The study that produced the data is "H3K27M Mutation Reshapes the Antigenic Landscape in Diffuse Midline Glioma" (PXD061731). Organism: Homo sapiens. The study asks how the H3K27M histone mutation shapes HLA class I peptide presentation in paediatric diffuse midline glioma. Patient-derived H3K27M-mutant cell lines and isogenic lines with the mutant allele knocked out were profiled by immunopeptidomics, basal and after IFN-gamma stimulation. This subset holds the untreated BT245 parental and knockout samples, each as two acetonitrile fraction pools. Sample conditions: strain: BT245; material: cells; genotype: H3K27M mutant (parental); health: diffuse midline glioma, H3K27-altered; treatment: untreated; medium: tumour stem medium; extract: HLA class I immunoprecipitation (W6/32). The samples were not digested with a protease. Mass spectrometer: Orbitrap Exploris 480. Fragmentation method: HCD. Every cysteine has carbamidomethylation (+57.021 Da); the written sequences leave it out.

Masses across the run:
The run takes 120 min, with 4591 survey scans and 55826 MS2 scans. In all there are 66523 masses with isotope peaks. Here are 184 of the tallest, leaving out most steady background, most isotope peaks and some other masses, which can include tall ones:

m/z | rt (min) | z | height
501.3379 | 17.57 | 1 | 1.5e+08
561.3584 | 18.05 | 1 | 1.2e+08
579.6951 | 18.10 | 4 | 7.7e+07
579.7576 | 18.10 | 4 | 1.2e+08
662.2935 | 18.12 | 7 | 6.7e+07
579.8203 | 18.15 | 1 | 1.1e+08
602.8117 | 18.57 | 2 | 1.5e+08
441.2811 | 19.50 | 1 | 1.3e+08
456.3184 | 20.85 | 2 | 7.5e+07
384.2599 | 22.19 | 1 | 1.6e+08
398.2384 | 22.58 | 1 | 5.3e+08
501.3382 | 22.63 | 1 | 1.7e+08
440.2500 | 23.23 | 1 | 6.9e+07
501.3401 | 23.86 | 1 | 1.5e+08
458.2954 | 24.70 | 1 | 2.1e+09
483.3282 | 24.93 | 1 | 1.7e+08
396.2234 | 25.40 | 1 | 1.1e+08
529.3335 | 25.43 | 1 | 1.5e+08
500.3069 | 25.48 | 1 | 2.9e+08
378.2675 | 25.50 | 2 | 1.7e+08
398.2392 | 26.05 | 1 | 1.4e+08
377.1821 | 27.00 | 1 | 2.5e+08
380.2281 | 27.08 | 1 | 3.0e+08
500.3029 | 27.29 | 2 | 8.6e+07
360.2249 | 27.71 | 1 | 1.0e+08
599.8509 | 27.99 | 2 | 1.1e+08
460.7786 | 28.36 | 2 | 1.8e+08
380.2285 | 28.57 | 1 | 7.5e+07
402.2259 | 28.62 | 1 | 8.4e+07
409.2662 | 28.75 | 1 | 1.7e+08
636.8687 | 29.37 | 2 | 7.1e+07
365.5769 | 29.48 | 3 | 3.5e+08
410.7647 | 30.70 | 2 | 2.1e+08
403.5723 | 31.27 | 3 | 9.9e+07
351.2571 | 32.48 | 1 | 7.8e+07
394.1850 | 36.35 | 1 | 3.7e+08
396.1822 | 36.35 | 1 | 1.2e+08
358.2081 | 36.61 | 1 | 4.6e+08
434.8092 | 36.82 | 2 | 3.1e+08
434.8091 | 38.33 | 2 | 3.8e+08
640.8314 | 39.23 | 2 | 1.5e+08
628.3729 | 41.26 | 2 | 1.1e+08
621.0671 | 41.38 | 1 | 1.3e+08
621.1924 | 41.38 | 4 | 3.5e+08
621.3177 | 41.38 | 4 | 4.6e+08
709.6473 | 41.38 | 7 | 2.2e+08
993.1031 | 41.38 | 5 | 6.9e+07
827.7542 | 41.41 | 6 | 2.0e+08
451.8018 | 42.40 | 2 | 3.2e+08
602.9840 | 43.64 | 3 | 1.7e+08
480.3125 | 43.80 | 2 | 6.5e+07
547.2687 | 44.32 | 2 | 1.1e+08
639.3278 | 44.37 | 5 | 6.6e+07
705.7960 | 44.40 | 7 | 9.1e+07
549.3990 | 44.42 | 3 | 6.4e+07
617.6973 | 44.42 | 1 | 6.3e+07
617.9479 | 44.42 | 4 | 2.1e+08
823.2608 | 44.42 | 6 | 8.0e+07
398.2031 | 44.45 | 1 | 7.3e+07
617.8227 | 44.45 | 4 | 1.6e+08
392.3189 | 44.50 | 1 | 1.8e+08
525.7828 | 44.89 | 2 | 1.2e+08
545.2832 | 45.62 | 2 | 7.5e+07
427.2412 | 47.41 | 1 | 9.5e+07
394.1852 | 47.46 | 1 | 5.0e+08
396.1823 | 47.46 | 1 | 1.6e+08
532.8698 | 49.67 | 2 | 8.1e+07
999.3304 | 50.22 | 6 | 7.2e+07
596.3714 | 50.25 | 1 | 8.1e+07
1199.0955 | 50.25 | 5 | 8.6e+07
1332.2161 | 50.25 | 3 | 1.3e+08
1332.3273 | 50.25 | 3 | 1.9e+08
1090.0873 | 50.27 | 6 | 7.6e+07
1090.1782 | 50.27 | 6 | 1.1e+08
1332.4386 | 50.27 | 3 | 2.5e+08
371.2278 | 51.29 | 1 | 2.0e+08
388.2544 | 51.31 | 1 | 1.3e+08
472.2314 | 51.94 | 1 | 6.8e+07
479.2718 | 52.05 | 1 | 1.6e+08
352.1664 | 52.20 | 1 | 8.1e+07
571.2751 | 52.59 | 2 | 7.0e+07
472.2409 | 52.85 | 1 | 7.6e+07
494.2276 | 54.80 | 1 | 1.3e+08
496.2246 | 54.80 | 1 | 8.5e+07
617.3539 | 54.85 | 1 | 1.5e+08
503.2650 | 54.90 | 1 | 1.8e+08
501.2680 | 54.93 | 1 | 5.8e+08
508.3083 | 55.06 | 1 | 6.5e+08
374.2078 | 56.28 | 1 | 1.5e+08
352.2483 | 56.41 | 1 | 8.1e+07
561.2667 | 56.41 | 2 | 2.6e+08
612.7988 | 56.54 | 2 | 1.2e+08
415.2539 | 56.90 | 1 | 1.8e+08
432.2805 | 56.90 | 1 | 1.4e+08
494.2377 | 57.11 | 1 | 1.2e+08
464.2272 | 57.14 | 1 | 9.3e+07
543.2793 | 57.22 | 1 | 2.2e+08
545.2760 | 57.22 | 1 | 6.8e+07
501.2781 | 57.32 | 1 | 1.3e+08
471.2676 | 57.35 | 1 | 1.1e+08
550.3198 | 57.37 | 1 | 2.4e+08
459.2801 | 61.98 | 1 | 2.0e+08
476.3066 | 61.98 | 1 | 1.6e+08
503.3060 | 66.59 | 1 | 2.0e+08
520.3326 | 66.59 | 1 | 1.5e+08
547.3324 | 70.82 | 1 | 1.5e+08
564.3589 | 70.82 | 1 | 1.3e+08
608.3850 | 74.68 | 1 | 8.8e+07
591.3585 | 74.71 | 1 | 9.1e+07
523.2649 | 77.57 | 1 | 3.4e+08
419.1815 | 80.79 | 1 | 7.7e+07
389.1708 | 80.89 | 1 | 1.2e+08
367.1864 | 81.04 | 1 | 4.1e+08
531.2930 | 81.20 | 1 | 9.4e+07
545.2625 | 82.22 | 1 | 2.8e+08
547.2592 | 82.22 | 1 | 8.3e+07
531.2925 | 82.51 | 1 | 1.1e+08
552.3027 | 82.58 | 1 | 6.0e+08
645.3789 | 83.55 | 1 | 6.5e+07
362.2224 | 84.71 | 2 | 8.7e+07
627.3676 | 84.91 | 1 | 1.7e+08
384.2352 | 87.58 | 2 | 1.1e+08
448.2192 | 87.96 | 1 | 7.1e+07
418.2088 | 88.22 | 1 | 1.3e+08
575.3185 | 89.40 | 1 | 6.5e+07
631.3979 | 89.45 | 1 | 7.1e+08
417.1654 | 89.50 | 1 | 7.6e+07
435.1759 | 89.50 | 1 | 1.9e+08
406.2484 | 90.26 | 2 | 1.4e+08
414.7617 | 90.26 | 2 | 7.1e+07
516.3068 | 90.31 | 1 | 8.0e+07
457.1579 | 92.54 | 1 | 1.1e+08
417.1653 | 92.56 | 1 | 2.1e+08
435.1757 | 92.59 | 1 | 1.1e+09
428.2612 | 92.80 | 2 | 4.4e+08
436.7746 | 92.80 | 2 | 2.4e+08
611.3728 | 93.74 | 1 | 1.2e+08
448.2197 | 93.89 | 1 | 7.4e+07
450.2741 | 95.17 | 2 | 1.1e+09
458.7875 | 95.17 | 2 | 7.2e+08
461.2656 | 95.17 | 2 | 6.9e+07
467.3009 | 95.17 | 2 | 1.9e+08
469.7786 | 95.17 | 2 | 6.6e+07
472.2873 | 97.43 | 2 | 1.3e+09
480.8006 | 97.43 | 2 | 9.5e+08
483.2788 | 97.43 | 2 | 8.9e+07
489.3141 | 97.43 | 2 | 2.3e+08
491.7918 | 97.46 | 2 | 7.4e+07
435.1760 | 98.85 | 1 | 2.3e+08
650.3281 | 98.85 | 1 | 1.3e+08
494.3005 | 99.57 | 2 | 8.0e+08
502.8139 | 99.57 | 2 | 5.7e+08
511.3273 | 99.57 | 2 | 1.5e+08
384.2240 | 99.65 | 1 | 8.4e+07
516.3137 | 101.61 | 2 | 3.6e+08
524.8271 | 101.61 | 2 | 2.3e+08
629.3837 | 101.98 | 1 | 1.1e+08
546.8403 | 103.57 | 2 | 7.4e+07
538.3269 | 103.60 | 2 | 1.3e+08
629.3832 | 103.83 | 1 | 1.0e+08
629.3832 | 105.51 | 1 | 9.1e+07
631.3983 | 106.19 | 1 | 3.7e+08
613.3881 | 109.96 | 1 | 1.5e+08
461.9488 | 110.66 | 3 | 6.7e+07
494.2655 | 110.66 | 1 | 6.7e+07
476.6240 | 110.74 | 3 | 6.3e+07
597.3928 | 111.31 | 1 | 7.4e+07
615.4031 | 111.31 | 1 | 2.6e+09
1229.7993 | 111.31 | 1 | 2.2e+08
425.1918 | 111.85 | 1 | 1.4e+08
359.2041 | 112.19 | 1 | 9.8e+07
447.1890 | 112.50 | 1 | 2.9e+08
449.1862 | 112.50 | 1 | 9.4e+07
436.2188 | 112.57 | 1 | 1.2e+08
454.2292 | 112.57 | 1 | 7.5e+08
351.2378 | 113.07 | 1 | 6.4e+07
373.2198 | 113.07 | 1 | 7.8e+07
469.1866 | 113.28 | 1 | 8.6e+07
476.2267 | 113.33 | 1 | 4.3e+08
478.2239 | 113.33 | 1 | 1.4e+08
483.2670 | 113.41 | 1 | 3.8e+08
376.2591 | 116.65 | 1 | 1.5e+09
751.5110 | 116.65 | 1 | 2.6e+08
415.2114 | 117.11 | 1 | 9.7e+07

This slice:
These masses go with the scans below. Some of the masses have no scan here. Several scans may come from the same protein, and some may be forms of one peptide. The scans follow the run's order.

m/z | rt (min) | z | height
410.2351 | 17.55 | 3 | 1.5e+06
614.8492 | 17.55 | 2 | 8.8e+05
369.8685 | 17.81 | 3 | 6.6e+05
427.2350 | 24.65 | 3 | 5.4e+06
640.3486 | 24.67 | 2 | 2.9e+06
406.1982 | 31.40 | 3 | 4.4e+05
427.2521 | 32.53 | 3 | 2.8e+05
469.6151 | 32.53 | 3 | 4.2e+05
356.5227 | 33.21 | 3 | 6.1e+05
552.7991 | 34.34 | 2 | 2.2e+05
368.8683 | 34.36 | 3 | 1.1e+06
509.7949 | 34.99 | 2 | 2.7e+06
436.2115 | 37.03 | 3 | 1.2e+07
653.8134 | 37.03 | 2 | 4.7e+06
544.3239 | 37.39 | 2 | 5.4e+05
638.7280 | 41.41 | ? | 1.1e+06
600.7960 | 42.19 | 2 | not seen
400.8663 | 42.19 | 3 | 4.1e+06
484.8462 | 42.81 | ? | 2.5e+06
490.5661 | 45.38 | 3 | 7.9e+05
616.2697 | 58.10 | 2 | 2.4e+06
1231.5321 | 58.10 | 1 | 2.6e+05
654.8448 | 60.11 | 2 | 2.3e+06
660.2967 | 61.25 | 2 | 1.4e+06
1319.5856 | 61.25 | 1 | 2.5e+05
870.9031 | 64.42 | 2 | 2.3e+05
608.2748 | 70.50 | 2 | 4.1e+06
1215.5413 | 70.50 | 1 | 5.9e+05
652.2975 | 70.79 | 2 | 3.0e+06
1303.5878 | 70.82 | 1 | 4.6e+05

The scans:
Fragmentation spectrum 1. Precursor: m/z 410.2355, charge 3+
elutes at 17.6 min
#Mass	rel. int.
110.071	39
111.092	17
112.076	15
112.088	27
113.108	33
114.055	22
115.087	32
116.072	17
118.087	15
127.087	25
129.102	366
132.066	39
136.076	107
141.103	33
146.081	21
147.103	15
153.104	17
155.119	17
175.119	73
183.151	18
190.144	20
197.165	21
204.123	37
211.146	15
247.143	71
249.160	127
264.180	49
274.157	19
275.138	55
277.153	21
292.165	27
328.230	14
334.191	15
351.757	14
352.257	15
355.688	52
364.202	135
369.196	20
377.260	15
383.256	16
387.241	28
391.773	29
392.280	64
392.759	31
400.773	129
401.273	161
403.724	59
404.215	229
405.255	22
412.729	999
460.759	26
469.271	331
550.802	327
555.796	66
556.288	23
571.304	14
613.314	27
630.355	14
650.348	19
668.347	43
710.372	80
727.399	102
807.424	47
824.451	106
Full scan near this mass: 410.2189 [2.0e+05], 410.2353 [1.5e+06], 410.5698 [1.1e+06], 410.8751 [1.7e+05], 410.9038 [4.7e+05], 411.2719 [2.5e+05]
Identified fragments: 175.12 = y1; 727.40 = y6; 364.20 = y6^2; 824.45 = y7; 412.73 = y7^2; 469.27 = y8^2; 550.80 = y9^2; 292.17 = b2; 613.31 = y5-17; 710.37 = y6-17; 355.69 = y6-17^2; 807.42 = y7-17; 404.22 = y7-17^2; 460.76 = y8-17^2; 274.16 = b2-18; 275.14 = b2-17; 387.24 = b3-18; 377.26 = a3; 183.15 = internal IP-28; 211.15 = internal IP; 249.16 = internal YI-28; 277.15 = internal YI; 112.09 = Imm-R-17; 136.08 = Imm-Y
Interpretation: KYIPPGQRNR
Probability: 0.99
Protein: Ataxin-2 (ATXN2, Q99700)

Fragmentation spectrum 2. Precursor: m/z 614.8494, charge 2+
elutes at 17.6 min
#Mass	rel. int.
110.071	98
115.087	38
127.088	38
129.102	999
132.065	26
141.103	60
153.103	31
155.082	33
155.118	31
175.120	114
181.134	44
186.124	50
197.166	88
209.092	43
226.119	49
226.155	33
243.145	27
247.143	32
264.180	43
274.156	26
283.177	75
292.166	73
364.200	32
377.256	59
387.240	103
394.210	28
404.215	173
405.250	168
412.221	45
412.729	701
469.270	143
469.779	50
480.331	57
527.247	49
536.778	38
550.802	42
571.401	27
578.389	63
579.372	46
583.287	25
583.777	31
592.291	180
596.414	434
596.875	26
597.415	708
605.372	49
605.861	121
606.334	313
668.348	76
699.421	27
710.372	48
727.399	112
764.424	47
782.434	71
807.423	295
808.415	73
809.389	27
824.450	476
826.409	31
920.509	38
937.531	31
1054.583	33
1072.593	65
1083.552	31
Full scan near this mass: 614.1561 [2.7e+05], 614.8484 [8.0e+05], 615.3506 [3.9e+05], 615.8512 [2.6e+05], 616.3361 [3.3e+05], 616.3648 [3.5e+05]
The same neutral mass as scan 1, at another charge and at about the same time. Recurring here: that scan's b2, y1, y6, y6^2, y7, y7^2, y8^2 and y9^2.
Identified fragments: 175.12 = y1; 727.40 = y6; 364.20 = y6^2; 824.45 = y7; 412.73 = y7^2; 937.53 = y8; 469.27 = y8^2; 550.80 = y9^2; 292.17 = b2; 405.25 = b3; 1054.58 = b9; 710.37 = y6-17; 807.42 = y7-17; 404.22 = y7-17^2; 920.51 = y8-17; 274.16 = b2-18; 387.24 = b3-18; 377.26 = a3; 606.33 = precursor-17^2; 127.09 = internal PG-28; 155.08 = internal PG
Interpretation: KYIPPGQRNR
Probability: 0.99
Protein: Ataxin-2 (ATXN2, Q99700)

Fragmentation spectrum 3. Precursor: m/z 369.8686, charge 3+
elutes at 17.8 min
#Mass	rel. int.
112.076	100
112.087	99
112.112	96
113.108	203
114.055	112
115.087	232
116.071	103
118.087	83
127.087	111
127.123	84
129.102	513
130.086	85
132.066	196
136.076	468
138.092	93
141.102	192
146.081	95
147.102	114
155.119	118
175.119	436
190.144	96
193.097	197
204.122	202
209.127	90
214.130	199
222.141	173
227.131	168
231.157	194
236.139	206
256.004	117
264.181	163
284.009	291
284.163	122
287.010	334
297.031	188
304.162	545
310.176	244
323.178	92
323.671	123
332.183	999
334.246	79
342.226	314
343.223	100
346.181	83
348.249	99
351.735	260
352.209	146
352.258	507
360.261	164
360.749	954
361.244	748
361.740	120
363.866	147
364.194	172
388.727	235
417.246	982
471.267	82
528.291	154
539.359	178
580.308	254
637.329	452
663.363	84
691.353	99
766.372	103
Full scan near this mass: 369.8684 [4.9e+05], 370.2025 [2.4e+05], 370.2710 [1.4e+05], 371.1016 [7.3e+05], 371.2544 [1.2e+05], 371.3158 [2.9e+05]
Identified fragments: 175.12 = y1; 304.16 = y2; 417.25 = y3; 209.13 = y3^2; 580.31 = y4; 637.33 = y5; 766.37 = y6; 214.13 = b2; 342.23 = b3; 471.27 = b4; 236.14 = b4^2; 528.29 = b5; 691.35 = b6; 346.18 = b6^2; 227.13 = b4-18^2; 363.87 = precursor-18^3; 364.19 = precursor-17^3; 112.09 = Imm-R-17; 136.08 = Imm-Y
Interpretation: RGKEGYIER
Probability: 0.99
Protein: Craniofacial development protein 1 (CFDP1, Q9UEE9)

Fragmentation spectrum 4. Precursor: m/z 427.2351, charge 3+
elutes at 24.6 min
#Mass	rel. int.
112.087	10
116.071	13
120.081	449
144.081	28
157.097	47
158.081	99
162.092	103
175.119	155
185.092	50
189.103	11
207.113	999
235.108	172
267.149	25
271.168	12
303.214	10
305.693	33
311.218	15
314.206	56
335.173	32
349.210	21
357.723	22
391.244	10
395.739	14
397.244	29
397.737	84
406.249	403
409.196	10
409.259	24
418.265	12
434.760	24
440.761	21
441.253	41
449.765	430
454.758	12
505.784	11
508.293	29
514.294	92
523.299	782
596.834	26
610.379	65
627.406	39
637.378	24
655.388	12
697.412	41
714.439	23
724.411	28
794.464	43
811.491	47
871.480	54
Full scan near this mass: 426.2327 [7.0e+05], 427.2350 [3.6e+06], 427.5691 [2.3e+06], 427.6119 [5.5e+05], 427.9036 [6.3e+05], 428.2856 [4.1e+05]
Identified fragments: 175.12 = y1; 303.21 = y2; 627.41 = y5; 314.21 = y5^2; 714.44 = y6; 357.72 = y6^2; 811.49 = y7; 406.25 = y7^2; 449.77 = y8^2; 523.30 = y9^2; 596.83 = y10^2; 235.11 = b2; 610.38 = y5-17; 305.69 = y5-17^2; 697.41 = y6-17; 349.21 = y6-17^2; 794.46 = y7-17; 397.24 = y7-18^2; 397.74 = y7-17^2; 440.76 = y8-18^2; 441.25 = y8-17^2; 514.29 = y9-18^2; 207.11 = a2; 157.10 = internal SP-28; 185.09 = internal SP; 637.38 = internal PSPARK; 112.09 = Imm-R-17; 120.08 = Imm-F
Interpretation: SFFSPSPARKR
Probability: 0.99
Protein: Uracil-DNA glycosylase (UNG, P13051)

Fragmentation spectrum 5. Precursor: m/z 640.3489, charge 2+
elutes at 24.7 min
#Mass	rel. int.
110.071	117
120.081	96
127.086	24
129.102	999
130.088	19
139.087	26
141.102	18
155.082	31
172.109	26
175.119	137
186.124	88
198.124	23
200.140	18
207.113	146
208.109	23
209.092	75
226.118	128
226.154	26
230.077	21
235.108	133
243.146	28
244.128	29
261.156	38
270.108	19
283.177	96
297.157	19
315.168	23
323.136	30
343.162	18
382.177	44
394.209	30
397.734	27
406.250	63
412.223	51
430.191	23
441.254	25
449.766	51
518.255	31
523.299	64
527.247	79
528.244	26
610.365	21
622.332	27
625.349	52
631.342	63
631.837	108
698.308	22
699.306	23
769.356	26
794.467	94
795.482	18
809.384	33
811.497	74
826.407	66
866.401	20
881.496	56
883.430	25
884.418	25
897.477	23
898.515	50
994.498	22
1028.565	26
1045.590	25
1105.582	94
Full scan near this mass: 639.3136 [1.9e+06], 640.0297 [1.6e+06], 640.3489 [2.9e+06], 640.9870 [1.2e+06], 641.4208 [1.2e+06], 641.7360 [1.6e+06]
Same neutral mass as scan 4, in a different charge state and at about the same time. Shared peaks include scan 4's b2, y1, y7, y7^2, y8^2 and y9^2.
Identified fragments: 175.12 = y1; 811.50 = y7; 406.25 = y7^2; 898.52 = y8; 449.77 = y8^2; 1045.59 = y9; 523.30 = y9^2; 235.11 = b2; 382.18 = b3; 1105.58 = b10; 794.47 = y7-17; 397.73 = y7-17^2; 881.50 = y8-17; 441.25 = y8-17^2; 1028.57 = y9-17; 207.11 = a2; 631.34 = precursor-18^2; 631.84 = precursor-17^2; 120.08 = Imm-F
Interpretation: SFFSPSPARKR
Probability: 0.90
Protein: Uracil-DNA glycosylase (UNG, P13051)

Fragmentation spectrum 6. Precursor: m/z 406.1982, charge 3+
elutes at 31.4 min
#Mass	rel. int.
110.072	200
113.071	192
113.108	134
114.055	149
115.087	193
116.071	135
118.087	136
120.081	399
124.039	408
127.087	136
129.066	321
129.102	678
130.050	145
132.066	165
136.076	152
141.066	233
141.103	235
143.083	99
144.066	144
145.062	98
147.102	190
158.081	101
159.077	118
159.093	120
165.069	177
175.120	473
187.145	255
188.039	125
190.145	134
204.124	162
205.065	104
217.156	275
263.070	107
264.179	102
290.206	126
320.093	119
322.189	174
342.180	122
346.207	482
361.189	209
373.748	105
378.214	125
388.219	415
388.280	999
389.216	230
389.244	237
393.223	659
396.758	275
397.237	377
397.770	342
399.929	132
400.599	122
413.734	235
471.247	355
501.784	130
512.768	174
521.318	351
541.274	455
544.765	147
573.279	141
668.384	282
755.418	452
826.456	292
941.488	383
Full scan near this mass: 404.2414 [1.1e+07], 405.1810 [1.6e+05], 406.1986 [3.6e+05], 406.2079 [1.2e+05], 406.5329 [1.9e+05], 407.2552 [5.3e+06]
Identified fragments: 175.12 = y1; 322.19 = y2; 393.22 = y3; 521.32 = y4; 668.38 = y5; 755.42 = y6; 378.21 = y6^2; 826.46 = y7; 413.73 = y7^2; 941.49 = y8; 471.25 = y8^2; 544.77 = y9^2; 573.28 = y10^2; 129.07 = b2; 512.77 = y9-64^2; 541.27 = y10-64^2; 320.09 = internal GM(ox)D; 120.08 = Imm-F
Interpretation: AGM(ox)DASFKAFR
Probability: 0.99
Protein: WD repeat-containing protein 70 (WDR70, Q9NW82)

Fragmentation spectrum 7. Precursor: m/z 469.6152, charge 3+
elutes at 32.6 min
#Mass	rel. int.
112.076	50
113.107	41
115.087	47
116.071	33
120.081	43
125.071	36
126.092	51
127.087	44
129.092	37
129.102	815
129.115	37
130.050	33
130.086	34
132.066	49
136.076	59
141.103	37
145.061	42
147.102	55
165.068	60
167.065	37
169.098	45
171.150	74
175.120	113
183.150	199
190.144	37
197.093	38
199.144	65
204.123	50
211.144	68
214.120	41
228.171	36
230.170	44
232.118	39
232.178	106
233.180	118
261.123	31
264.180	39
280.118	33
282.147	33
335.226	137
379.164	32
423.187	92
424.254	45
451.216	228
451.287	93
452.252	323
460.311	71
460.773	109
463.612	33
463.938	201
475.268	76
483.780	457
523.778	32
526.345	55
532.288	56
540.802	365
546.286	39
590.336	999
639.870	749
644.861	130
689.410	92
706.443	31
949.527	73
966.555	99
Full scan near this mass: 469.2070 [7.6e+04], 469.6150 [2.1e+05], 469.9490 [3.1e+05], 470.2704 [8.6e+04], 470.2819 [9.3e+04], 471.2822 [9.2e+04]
Identified fragments: 175.12 = y1; 706.44 = y5; 966.56 = y7; 483.78 = y7^2; 540.80 = y8^2; 590.34 = y9^2; 639.87 = y10^2; 228.17 = b2; 526.35 = y4-17; 689.41 = y5-17; 949.53 = y7-17; 475.27 = y7-17^2; 532.29 = y8-17^2; 211.14 = b2-17; 424.25 = b4-17; 463.61 = precursor-18^3; 463.94 = precursor-17^3; 171.15 = internal VV-28; 199.14 = internal VV; 214.12 = internal VN; 261.12 = internal PY; 129.12 = Imm-R; 136.08 = Imm-Y
Interpretation: KVVNPYYLRVR
Probability: 0.99
Protein: 5'-AMP-activated protein kinase catalytic subunit alpha-1 (PRKAA1, Q13131)

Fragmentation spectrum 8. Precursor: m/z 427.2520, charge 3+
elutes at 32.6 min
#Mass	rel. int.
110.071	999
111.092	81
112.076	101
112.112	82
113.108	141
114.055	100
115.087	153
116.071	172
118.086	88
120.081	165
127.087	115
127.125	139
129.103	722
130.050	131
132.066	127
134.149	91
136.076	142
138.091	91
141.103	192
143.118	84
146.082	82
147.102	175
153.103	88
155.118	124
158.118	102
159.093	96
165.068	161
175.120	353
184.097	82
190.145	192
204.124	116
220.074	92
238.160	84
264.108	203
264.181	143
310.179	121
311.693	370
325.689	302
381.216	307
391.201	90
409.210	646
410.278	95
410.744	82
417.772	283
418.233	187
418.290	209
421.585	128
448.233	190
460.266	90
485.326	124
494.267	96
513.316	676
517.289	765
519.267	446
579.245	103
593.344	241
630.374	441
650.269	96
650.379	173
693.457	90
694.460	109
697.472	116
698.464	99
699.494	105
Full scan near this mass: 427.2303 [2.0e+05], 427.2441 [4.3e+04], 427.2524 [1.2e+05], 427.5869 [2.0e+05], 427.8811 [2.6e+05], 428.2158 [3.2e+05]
Identified fragments: 175.12 = y1; 460.27 = y3; 517.29 = y4; 630.37 = y5; 513.32 = b5; 650.38 = b6; 325.69 = b6^2; 410.74 = b8^2; 110.07 = Imm-H; 159.09 = Imm-W
Interpretation: RVISGHLGWVR
Probability: 0.99
Protein: Pleiotropic regulator 1 (PLRG1, O43660)

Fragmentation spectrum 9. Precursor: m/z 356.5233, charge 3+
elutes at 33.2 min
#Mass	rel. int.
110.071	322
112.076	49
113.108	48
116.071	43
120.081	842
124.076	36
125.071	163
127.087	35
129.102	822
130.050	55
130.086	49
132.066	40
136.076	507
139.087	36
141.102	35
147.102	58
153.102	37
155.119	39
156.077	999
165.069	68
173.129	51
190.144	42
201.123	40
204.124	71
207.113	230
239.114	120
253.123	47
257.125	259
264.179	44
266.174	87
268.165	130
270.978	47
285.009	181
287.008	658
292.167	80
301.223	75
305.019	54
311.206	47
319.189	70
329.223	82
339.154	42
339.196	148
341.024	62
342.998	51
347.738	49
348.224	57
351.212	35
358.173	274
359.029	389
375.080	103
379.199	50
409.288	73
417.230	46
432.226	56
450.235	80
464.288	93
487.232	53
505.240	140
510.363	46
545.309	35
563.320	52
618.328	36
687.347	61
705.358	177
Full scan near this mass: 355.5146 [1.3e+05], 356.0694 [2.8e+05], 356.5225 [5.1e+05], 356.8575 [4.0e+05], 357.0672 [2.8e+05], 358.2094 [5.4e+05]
Identified fragments: 156.08 = y1; 257.13 = y2; 358.17 = y3; 505.24 = y4; 253.12 = y4^2; 618.33 = y5; 705.36 = y6; 417.23 = y7^2; 450.24 = b4; 563.32 = b5; 239.11 = y2-18; 487.23 = y4-18; 687.35 = y6-18; 432.23 = b4-18; 545.31 = b5-18; 207.11 = a2; 173.13 = internal SL-28; 201.12 = internal SL; 292.17 = internal YK; 379.20 = internal YKS; 110.07 = Imm-H; 120.08 = Imm-F; 136.08 = Imm-Y
Interpretation: AYKSLFTTH
Probability: 0.99
Protein: Replication termination factor 2 (RTF2, Q9BY42)

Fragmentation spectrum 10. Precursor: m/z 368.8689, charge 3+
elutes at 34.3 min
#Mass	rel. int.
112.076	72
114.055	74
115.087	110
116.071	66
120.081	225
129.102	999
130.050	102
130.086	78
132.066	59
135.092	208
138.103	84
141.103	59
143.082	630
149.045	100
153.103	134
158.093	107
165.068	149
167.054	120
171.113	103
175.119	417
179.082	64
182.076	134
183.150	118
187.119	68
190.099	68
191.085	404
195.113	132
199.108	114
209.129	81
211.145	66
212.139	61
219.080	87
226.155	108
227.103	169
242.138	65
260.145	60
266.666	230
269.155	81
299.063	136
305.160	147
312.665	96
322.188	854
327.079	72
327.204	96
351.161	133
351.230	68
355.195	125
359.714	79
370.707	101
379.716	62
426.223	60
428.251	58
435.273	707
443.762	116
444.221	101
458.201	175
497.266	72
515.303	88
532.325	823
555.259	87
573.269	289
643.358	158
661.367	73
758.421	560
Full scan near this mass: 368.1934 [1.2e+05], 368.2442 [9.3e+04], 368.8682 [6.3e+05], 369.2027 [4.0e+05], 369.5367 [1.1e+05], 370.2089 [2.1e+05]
Identified fragments: 175.12 = y1; 322.19 = y2; 435.27 = y3; 532.33 = y4; 266.67 = y4^2; 661.37 = y5; 758.42 = y6; 379.72 = y6^2; 443.76 = y7^2; 219.08 = b2; 573.27 = b5; 158.09 = y1-17; 305.16 = y2-17; 515.30 = y4-17; 643.36 = y5-18; 370.71 = y6-18^2; 555.26 = b5-18; 191.09 = a2; 183.15 = internal PL-28; 199.11 = internal PE-28; 211.15 = internal PL; 226.16 = internal KP; 227.10 = internal PE; 260.15 = internal MK; 120.08 = Imm-F
Interpretation: SMKPEPLFR
Probability: 0.99
Protein: Microtubule-associated protein 1B (MAP1B, P46821)

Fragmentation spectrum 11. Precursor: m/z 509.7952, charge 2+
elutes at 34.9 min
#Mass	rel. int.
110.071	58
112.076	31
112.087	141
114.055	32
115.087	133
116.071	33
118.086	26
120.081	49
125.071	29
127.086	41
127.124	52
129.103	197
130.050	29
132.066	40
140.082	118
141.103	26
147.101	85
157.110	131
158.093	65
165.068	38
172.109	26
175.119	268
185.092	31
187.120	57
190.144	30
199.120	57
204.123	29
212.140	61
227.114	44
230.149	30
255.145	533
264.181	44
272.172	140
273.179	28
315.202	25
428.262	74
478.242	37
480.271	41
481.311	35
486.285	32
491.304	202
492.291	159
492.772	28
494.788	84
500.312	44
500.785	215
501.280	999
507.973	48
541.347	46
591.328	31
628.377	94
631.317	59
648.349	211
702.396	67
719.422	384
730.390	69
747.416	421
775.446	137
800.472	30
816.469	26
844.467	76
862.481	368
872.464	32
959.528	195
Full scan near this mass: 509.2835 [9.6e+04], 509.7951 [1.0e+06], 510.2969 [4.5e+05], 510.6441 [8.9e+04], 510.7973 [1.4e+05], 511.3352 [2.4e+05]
Identified fragments: 175.12 = y1; 272.17 = y2; 428.26 = y4; 541.35 = y5; 628.38 = y6; 775.45 = y7; 862.48 = y8; 478.24 = b4; 591.33 = b5; 648.35 = b6; 747.42 = b7; 844.47 = b8; 157.11 = y1-18; 158.09 = y1-17; 255.15 = y2-17; 227.11 = b2-17; 631.32 = b6-17; 730.39 = b7-17; 719.42 = a7; 816.47 = a8; 500.79 = precursor-18^2; 501.28 = precursor-17^2; 112.09 = Imm-R-17; 120.08 = Imm-F
Interpretation: RSFSLGVPR
Probability: 0.99
Protein: Large ribosomal subunit protein mL51 (MRPL51, Q4U2R6)

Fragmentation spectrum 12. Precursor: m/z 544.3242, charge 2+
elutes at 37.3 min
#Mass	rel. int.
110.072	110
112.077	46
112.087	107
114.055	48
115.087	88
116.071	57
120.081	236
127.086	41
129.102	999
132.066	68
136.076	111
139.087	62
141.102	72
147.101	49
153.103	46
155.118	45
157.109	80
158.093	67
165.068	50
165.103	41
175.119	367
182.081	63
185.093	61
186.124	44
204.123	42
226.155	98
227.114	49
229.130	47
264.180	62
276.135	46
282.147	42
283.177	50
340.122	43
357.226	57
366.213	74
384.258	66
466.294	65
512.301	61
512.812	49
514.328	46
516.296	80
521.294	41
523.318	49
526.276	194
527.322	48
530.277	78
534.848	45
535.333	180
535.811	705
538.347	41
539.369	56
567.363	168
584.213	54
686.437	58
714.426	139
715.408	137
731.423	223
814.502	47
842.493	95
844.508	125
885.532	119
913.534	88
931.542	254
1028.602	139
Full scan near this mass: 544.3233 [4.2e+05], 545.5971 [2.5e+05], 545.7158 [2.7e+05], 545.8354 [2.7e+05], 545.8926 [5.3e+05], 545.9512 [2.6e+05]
Identified fragments: 175.12 = y1; 731.42 = y6; 366.21 = y6^2; 844.51 = y7; 931.54 = y8; 357.23 = b3; 567.36 = b5; 714.43 = b6; 842.49 = b7; 913.53 = b8; 157.11 = y1-18; 158.09 = y1-17; 229.13 = y2-17; 227.11 = b2-17; 539.37 = a5; 686.44 = a6; 814.50 = a7; 885.53 = a8; 535.81 = precursor-17^2; 112.09 = Imm-R-17; 120.08 = Imm-F
Interpretation: RSLPIFQAR
Probability: 0.99
Protein: ATP-dependent RNA helicase DHX33 (DHX33, Q9H6R0)

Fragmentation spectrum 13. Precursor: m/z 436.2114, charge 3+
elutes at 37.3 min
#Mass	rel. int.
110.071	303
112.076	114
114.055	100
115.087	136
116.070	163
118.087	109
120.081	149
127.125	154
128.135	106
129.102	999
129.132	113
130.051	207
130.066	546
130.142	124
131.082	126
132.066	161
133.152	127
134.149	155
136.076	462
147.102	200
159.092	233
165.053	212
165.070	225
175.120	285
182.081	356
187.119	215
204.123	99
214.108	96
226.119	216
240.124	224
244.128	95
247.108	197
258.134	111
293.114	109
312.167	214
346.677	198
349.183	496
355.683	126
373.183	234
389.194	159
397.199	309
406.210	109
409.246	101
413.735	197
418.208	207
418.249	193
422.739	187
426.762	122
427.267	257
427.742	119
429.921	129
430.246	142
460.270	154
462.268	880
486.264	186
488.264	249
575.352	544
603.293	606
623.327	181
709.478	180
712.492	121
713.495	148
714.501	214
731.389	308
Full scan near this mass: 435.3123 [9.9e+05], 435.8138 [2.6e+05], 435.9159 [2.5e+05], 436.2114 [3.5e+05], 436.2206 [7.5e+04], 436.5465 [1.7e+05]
Identified fragments: 182.08 = y1; 373.18 = b3; 486.26 = b4; 623.33 = b5; 312.17 = b5^2; 355.68 = b6^2; 406.21 = b7^2; 293.11 = y2-17; 346.68 = b6-18^2; 397.20 = b7-18^2; 110.07 = Imm-H; 136.08 = Imm-Y; 159.09 = Imm-W
Interpretation: RTDLHSTWQY
Probability: 0.99
Protein: Potassium voltage-gated channel subfamily KQT member 2 (KCNQ2, O43526)
Probably co-isolated: RTMVDKLLSSR, 3+, precursor 435.92. Ions: 175.12 = y1; 349.18 = y3; 389.19 = b3; 462.27 = y4; 488.26 = b4; 575.35 = y5; 603.29 = b5; 731.39 = b6

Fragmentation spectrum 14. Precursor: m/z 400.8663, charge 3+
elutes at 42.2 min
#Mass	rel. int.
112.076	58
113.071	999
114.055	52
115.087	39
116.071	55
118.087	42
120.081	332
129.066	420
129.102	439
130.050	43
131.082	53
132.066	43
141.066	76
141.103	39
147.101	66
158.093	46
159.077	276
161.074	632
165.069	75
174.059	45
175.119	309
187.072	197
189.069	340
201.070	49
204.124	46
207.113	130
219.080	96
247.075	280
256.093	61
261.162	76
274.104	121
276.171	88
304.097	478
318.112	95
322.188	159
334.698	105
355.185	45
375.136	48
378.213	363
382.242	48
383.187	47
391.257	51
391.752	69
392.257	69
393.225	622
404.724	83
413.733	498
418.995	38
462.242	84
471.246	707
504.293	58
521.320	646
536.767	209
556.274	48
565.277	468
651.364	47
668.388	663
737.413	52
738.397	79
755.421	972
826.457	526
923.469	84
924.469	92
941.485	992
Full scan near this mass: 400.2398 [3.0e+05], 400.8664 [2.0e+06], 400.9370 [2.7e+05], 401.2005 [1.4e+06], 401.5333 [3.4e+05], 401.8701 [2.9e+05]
Compared with scan 6, the neutral mass is about 16.00 Da lighter. The peaks in common include that scan's y4, y5, y6, y6^2, y7, y7^2, y8 and y8^2. Moved by the same mass, divided by the ion's charge: scan 6's y9^2 to 536.77, y10^2 to 565.28.
Identified fragments: 175.12 = y1; 322.19 = y2; 393.23 = y3; 521.32 = y4; 261.16 = y4^2; 668.39 = y5; 334.70 = y5^2; 755.42 = y6; 378.21 = y6^2; 826.46 = y7; 413.73 = y7^2; 941.49 = y8; 471.25 = y8^2; 536.77 = y9^2; 565.28 = y10^2; 129.07 = b2; 375.14 = b4; 158.09 = y1-17; 504.29 = y4-17; 651.36 = y5-17; 737.41 = y6-18; 738.40 = y6-17; 404.72 = y7-18^2; 923.47 = y8-18; 462.24 = y8-18^2; 556.27 = y10-18^2; 131.08 = internal AS-28; 141.07 = internal AS-18; 159.08 = internal AS; 161.07 = internal GM-28; 187.07 = internal DA; 189.07 = internal GM; 219.08 = internal MD-28; 247.08 = internal MD; 256.09 = internal DAS-18; 274.10 = internal DAS; 276.17 = internal FK; 304.10 = internal GMD; 318.11 = internal MDA; 120.08 = Imm-F; 924.47 = y8-18 isotope
Interpretation: AGMDASFKAFR
Probability: 0.99
Protein: WD repeat-containing protein 70 (WDR70, Q9NW82)

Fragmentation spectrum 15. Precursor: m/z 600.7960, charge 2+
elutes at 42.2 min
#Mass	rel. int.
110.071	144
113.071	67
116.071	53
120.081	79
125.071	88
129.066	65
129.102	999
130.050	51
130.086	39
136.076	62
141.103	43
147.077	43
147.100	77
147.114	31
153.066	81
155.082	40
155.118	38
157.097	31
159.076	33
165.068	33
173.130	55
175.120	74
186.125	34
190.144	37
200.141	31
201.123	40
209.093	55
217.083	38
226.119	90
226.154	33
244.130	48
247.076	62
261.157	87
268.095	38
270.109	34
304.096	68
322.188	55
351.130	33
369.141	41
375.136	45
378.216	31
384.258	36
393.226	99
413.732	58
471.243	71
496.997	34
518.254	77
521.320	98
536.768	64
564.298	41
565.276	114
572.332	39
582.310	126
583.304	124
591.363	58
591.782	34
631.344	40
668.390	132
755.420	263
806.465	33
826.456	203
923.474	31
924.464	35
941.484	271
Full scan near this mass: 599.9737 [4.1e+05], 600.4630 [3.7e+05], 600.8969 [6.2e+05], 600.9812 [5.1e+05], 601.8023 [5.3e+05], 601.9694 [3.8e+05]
Same neutral mass as scan 14, in a different charge state and at about the same time. Recurring here: that scan's y6, y6^2, y7, y7^2, y8, y8^2, y9^2 and y10^2.
Identified fragments: 175.12 = y1; 322.19 = y2; 393.23 = y3; 521.32 = y4; 668.39 = y5; 755.42 = y6; 378.22 = y6^2; 826.46 = y7; 413.73 = y7^2; 941.48 = y8; 471.24 = y8^2; 536.77 = y9^2; 565.28 = y10^2; 129.07 = b2; 375.14 = b4; 923.47 = y8-18; 924.46 = y8-17; 591.78 = precursor-18^2; 304.10 = internal GMD; 120.08 = Imm-F
Interpretation: AGMDASFKAFR
Probability: 0.99
Protein: WD repeat-containing protein 70 (WDR70, Q9NW82)

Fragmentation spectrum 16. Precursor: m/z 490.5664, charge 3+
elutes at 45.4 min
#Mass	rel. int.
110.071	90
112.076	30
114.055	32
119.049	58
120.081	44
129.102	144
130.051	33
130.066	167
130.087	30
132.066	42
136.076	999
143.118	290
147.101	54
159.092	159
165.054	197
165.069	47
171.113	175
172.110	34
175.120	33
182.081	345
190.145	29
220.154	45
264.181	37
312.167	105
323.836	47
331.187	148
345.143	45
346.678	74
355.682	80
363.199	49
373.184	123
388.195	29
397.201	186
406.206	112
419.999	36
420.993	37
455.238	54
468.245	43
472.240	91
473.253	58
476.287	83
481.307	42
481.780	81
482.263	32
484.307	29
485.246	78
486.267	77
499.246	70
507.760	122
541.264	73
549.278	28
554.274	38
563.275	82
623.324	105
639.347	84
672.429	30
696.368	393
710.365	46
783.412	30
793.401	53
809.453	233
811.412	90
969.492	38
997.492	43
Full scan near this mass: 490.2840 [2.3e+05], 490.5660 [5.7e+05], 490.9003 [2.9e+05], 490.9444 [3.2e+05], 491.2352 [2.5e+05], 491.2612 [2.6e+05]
Against scan 13, the neutral mass is about 163.06 Da heavier. The peaks in common include scan 13's b3, b4, b5, b5^2, b6^2, b7^2 and y1.
Identified fragments: 182.08 = y1; 345.14 = y2; 373.18 = b3; 486.27 = b4; 623.32 = b5; 312.17 = b5^2; 710.37 = b6; 355.68 = b6^2; 811.41 = b7; 406.21 = b7^2; 997.49 = b8; 499.25 = b8^2; 563.28 = b9^2; 346.68 = b6-18^2; 793.40 = b7-18; 397.20 = b7-18^2; 554.27 = b9-18^2; 783.41 = a7; 969.49 = a8; 110.07 = Imm-H; 136.08 = Imm-Y; 159.09 = Imm-W
Interpretation: RTDLHSTWQYY
Probability: 0.99
Protein: Potassium voltage-gated channel subfamily KQT member 2 (KCNQ2, O43526)

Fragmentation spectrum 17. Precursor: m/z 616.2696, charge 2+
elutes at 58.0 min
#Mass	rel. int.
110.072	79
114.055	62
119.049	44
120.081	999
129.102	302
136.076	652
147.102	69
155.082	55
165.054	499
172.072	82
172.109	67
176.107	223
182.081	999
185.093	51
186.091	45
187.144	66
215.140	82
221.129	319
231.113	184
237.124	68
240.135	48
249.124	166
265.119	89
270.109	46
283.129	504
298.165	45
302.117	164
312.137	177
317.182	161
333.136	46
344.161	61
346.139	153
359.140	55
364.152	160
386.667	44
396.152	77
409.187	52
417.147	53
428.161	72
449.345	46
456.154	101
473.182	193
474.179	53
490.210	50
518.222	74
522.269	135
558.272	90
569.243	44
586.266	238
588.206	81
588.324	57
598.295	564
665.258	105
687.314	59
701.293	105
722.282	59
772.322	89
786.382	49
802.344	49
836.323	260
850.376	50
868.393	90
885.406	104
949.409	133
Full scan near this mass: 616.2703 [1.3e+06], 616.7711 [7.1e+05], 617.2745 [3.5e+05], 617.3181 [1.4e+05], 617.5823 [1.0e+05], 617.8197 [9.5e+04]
Identified fragments: 182.08 = y1; 283.13 = y2; 868.39 = y8; 249.12 = b2; 364.15 = b3; 518.22 = b5; 665.26 = b6; 722.28 = b7; 836.32 = b8; 949.41 = b9; 265.12 = y2-18; 850.38 = y8-18; 231.11 = b2-18; 346.14 = b3-18; 772.32 = b8-64; 885.41 = b9-64; 221.13 = a2; 155.08 = internal PG; 172.07 = internal GN; 187.14 = internal LT-28; 215.14 = internal LT; 270.11 = internal DPG; 302.12 = internal PGM(ox); 359.14 = internal PGM(ox)G; 417.15 = internal DPGM(ox); 473.18 = internal PGM(ox)GN; 586.27 = internal PGM(ox)GNL; 120.08 = Imm-F; 136.08 = Imm-Y
Interpretation: FTDPGM(ox)GNLTY
Probability: 0.95
Protein: Low-density lipoprotein receptor-related protein 4 (LRP4, O75096)

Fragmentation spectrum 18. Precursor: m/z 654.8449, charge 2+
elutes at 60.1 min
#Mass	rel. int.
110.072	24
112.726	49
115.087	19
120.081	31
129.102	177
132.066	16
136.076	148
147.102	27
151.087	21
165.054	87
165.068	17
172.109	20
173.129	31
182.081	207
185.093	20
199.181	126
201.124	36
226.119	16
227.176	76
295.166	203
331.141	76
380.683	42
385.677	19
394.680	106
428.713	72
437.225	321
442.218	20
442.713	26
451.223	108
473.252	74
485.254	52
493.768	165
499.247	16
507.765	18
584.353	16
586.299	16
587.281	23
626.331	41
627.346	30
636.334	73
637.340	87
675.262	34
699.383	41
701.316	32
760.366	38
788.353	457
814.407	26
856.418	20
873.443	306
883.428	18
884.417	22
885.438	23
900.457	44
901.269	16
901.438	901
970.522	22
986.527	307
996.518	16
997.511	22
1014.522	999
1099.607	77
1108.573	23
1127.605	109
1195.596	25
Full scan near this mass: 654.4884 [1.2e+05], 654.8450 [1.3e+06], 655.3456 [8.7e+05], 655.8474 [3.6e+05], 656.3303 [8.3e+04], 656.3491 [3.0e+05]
Identified fragments: 182.08 = y1; 295.17 = y2; 1108.57 = y9; 1195.60 = y10; 201.12 = b2; 587.28 = b5; 788.35 = b7; 394.68 = b7^2; 901.44 = b8; 451.22 = b8^2; 1014.52 = b9; 507.77 = b9^2; 1127.61 = b10; 385.68 = b7-18^2; 883.43 = b8-18; 884.42 = b8-17; 442.22 = b8-18^2; 442.71 = b8-17^2; 996.52 = b9-18; 499.25 = b9-17^2; 173.13 = a2; 873.44 = a8; 986.53 = a9; 1099.61 = a10; 199.18 = internal IL-28; 227.18 = internal IL; 136.08 = Imm-Y
Interpretation: LSDDRSNILIY
Probability: 0.99
Protein: GPI-anchor transamidase (PIGK, Q92643)

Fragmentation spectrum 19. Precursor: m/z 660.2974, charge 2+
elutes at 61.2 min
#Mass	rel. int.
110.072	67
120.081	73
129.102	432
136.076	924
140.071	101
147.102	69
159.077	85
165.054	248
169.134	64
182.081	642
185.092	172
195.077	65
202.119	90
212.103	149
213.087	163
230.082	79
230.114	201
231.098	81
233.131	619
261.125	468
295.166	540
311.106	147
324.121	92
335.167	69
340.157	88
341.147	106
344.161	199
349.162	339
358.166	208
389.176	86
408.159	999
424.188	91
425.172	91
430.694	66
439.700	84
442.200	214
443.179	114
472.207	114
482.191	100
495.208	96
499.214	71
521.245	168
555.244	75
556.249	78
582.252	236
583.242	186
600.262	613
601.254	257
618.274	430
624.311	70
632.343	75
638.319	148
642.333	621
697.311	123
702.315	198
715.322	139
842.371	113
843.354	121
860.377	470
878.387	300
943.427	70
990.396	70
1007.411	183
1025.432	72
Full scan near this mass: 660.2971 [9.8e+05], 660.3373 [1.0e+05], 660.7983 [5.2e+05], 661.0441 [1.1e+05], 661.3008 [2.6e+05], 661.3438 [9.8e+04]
Identified fragments: 182.08 = y1; 295.17 = y2; 442.20 = y3; 702.32 = y5; 860.38 = y7; 230.11 = b2; 618.27 = b6; 715.32 = b7; 878.39 = b8; 1025.43 = b9; 424.19 = y3-18; 638.32 = y5-64; 842.37 = y7-18; 943.43 = y8-18; 212.10 = b2-18; 213.09 = b2-17; 341.15 = b3-18; 443.18 = b4-17; 499.21 = b5-18; 600.26 = b6-18; 601.25 = b6-17; 697.31 = b7-18; 1007.41 = b9-18; 202.12 = a2; 159.08 = internal TG; 231.10 = internal TE; 233.13 = internal PY-28; 261.13 = internal PY; 311.11 = internal YM(ox); 408.16 = internal PYM(ox); 521.25 = internal PYM(ox)L; 136.08 = Imm-Y
Interpretation: QTETGTPYM(ox)LY
Probability: 0.99
Protein: Ribonucleoside-diphosphate reductase large subunit (RRM1, P23921)

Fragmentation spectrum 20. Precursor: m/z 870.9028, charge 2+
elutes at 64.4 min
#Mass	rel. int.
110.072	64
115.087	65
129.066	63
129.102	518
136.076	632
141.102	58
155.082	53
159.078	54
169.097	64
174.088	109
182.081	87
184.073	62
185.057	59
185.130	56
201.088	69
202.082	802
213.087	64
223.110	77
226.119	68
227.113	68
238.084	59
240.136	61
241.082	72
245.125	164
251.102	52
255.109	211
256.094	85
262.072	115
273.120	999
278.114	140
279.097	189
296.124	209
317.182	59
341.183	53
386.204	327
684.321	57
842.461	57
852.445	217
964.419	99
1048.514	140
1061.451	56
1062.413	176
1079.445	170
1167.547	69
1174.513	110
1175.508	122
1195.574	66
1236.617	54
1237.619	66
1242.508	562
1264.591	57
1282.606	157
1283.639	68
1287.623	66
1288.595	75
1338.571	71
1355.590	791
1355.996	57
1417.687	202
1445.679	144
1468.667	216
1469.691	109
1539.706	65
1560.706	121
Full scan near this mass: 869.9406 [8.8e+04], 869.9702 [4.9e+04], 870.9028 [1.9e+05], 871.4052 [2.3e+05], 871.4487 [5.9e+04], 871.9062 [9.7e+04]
Identified fragments: 182.08 = y1; 296.12 = y2; 964.42 = y7; 1079.45 = y8; 1242.51 = y9; 1355.59 = y10; 1468.67 = y11; 1539.71 = y12; 202.08 = b2; 273.12 = b3; 386.20 = b4; 1048.51 = b9; 1195.57 = b10; 1282.61 = b11; 1445.68 = b12; 278.11 = y2-18; 279.10 = y2-17; 1062.41 = y8-17; 1338.57 = y10-17; 184.07 = b2-18; 185.06 = b2-17; 255.11 = b3-18; 256.09 = b3-17; 1264.59 = b11-18; 174.09 = a2; 245.13 = a3; 159.08 = internal SA; 185.13 = internal AI; 223.11 = internal SY-28; 251.10 = internal SY; 136.08 = Imm-Y
Interpretation: NSAIIYDRDFSYNY
Probability: 0.99
Protein: Ribonucleoside-diphosphate reductase large subunit (RRM1, P23921)

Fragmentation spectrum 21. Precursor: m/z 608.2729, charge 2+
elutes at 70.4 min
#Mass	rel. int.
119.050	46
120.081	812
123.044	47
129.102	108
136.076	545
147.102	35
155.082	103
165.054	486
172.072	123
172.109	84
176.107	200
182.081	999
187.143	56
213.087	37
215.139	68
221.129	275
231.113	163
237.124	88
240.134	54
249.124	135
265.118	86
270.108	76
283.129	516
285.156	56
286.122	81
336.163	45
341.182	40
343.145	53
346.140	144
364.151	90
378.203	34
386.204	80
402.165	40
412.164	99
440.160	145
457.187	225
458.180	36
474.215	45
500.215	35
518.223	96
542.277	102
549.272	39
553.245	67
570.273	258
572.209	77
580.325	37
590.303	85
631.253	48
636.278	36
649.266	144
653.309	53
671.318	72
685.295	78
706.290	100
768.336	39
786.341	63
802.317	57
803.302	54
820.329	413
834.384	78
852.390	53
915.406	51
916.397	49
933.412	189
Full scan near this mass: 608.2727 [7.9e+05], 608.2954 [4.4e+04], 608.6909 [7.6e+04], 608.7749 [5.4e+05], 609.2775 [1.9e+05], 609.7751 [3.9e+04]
Compared with scan 17, the neutral mass is about 15.99 Da lighter. Recurring here: scan 17's b2, b3, b5, y1 and y2. Shifted by that mass: scan 17's b6 to 649.27, b7 to 706.29, b8 to 820.33, b9 to 933.41, y8 to 852.39.
Identified fragments: 182.08 = y1; 283.13 = y2; 852.39 = y8; 249.12 = b2; 364.15 = b3; 518.22 = b5; 649.27 = b6; 706.29 = b7; 820.33 = b8; 933.41 = b9; 265.12 = y2-18; 378.20 = y3-18; 549.27 = y5-18; 834.38 = y8-18; 231.11 = b2-18; 346.14 = b3-18; 500.22 = b5-18; 631.25 = b6-18; 802.32 = b8-18; 803.30 = b8-17; 915.41 = b9-18; 221.13 = a2; 155.08 = internal PG; 172.07 = internal GN; 187.14 = internal LT-28; 213.09 = internal DP; 215.14 = internal LT; 270.11 = internal DPG; 285.16 = internal GNL; 286.12 = internal PGM; 343.15 = internal PGMG; 386.20 = internal GNLT; 457.19 = internal PGMGN; 570.27 = internal PGMGNL; 120.08 = Imm-F; 136.08 = Imm-Y
Interpretation: FTDPGMGNLTY
Probability: 0.99
Protein: Low-density lipoprotein receptor-related protein 4 (LRP4, O75096)

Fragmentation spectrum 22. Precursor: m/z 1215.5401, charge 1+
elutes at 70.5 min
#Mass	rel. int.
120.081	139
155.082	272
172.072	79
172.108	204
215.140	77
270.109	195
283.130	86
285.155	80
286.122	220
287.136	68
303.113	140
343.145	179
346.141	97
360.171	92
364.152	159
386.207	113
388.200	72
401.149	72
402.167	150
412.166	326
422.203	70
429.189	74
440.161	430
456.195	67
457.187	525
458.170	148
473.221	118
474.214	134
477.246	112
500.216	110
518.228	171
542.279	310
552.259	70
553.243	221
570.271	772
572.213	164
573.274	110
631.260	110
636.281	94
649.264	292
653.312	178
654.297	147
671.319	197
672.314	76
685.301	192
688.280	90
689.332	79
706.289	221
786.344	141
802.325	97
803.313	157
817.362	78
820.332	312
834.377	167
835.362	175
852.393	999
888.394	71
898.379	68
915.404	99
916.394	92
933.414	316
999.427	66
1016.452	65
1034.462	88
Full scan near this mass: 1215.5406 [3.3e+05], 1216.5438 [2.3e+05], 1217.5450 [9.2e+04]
The same neutral mass as scan 21, in a different charge state and at about the same time. Recurring here: scan 21's b3, b5, b6, b7, b8, b9, y2 and y8.
Identified fragments: 283.13 = y2; 852.39 = y8; 364.15 = b3; 518.23 = b5; 649.26 = b6; 706.29 = b7; 820.33 = b8; 933.41 = b9; 1034.46 = b10; 834.38 = y8-18; 835.36 = y8-17; 500.22 = b5-18; 631.26 = b6-18; 688.28 = b7-18; 802.33 = b8-18; 803.31 = b8-17; 915.40 = b9-18; 916.39 = b9-17; 1016.45 = b10-18; 270.11 = internal DPG; 285.16 = internal GNL; 286.12 = internal PGM; 303.11 = internal MGN; 343.15 = internal PGMG; 386.21 = internal GNLT; 401.15 = internal DPGM; 457.19 = internal PGMGN; 570.27 = internal PGMGNL; 120.08 = Imm-F
Interpretation: FTDPGMGNLTY
Probability: 0.99
Protein: Low-density lipoprotein receptor-related protein 4 (LRP4, O75096)

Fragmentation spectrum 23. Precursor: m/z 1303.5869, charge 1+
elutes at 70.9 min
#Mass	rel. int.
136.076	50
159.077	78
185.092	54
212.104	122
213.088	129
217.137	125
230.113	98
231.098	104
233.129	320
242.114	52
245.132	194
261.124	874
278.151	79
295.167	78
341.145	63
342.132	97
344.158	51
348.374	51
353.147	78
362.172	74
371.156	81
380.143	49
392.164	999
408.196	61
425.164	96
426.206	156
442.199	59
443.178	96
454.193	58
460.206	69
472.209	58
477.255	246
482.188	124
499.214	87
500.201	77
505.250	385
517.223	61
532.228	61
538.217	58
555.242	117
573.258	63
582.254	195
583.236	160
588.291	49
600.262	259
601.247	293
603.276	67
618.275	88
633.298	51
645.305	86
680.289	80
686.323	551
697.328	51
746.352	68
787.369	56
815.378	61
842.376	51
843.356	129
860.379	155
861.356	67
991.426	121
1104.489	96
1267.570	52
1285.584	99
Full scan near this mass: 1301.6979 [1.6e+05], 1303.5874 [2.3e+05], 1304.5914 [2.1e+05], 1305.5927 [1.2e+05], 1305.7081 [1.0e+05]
Relative to scan 19, this peptide measures about 16.00 Da lighter. Recurring here: scan 19's b2, b6 and y2. Moved by the same mass: that scan's y3 to 426.21, y5 to 686.32.
Identified fragments: 295.17 = y2; 426.21 = y3; 686.32 = y5; 787.37 = y6; 230.11 = b2; 460.21 = b4; 517.22 = b5; 618.28 = b6; 408.20 = y3-18; 499.21 = b5-18; 500.20 = b5-17; 600.26 = b6-18; 601.25 = b6-17; 860.38 = b8-18; 861.36 = b8-17; 991.43 = b9-18; 1104.49 = b10-18; 1285.58 = precursor-18; 344.16 = internal TPY-18; 362.17 = internal TPY; 392.16 = internal PYM; 505.25 = internal PYML; 136.08 = Imm-Y
Interpretation: QTETGTPYMLY
Probability: 0.99
Protein: Ribonucleoside-diphosphate reductase large subunit (RRM1, P23921)

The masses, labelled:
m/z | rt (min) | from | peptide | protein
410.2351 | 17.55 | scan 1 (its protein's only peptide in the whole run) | KYIPPGQRNR | ATXN2 (rests on one peptide)
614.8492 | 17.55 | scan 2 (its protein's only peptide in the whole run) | KYIPPGQRNR | ATXN2 (rests on one peptide)
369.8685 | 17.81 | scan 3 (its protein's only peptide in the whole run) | RGKEGYIER | CFDP1 (rests on one peptide)
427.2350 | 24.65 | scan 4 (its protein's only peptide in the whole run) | SFFSPSPARKR | UNG (rests on one peptide)
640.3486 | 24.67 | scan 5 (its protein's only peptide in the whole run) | SFFSPSPARKR | UNG (rests on one peptide)
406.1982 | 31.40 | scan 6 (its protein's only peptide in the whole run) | AGM(ox)DASFKAFR | WDR70 (rests on one peptide)
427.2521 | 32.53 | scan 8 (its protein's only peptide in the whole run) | RVISGHLGWVR | PLRG1 (rests on one peptide)
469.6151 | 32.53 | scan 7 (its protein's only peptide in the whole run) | KVVNPYYLRVR | PRKAA1 (rests on one peptide)
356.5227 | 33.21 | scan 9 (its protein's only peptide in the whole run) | AYKSLFTTH | RTF2 (rests on one peptide)
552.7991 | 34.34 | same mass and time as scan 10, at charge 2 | SMKPEPLFR | MAP1B
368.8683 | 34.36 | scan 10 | SMKPEPLFR | MAP1B
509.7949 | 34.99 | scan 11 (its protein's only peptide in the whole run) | RSFSLGVPR | MRPL51 (rests on one peptide)
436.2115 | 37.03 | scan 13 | RTDLHSTWQY | KCNQ2
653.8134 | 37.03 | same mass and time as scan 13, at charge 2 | RTDLHSTWQY | KCNQ2
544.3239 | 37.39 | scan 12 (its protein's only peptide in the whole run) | RSLPIFQAR | DHX33 (rests on one peptide)
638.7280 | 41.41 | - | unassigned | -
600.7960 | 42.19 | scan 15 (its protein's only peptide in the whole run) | AGMDASFKAFR | WDR70 (rests on one peptide)
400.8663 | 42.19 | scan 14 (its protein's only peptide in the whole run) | AGMDASFKAFR | WDR70 (rests on one peptide)
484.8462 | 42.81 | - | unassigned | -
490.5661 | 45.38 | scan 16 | RTDLHSTWQYY | KCNQ2
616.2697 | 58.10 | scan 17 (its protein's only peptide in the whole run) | FTDPGM(ox)GNLTY | LRP4 (rests on one peptide)
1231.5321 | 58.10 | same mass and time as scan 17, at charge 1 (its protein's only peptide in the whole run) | FTDPGM(ox)GNLTY | LRP4 (rests on one peptide)
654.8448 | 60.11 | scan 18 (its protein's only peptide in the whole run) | LSDDRSNILIY | PIGK (rests on one peptide)
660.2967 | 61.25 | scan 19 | QTETGTPYM(ox)LY | RRM1
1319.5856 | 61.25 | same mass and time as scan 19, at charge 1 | QTETGTPYM(ox)LY | RRM1
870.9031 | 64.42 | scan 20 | NSAIIYDRDFSYNY | RRM1
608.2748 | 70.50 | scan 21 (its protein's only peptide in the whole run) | FTDPGMGNLTY | LRP4 (rests on one peptide)
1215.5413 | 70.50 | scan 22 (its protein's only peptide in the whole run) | FTDPGMGNLTY | LRP4 (rests on one peptide)
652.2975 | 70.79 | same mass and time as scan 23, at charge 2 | QTETGTPYMLY | RRM1
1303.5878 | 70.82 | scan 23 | QTETGTPYMLY | RRM1

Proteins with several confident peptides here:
- Scans 13 and 16: 2 peptides of Potassium voltage-gated channel subfamily KQT member 2 (KCNQ2, O43526). These scans cover residues 353-363 of its 872 residues.
- Scans 19, 20 and 23: 2 peptides of Ribonucleoside-diphosphate reductase large subunit (RRM1, P23921). These scans cover residues 132-145 and 397-407 of its 792 residues.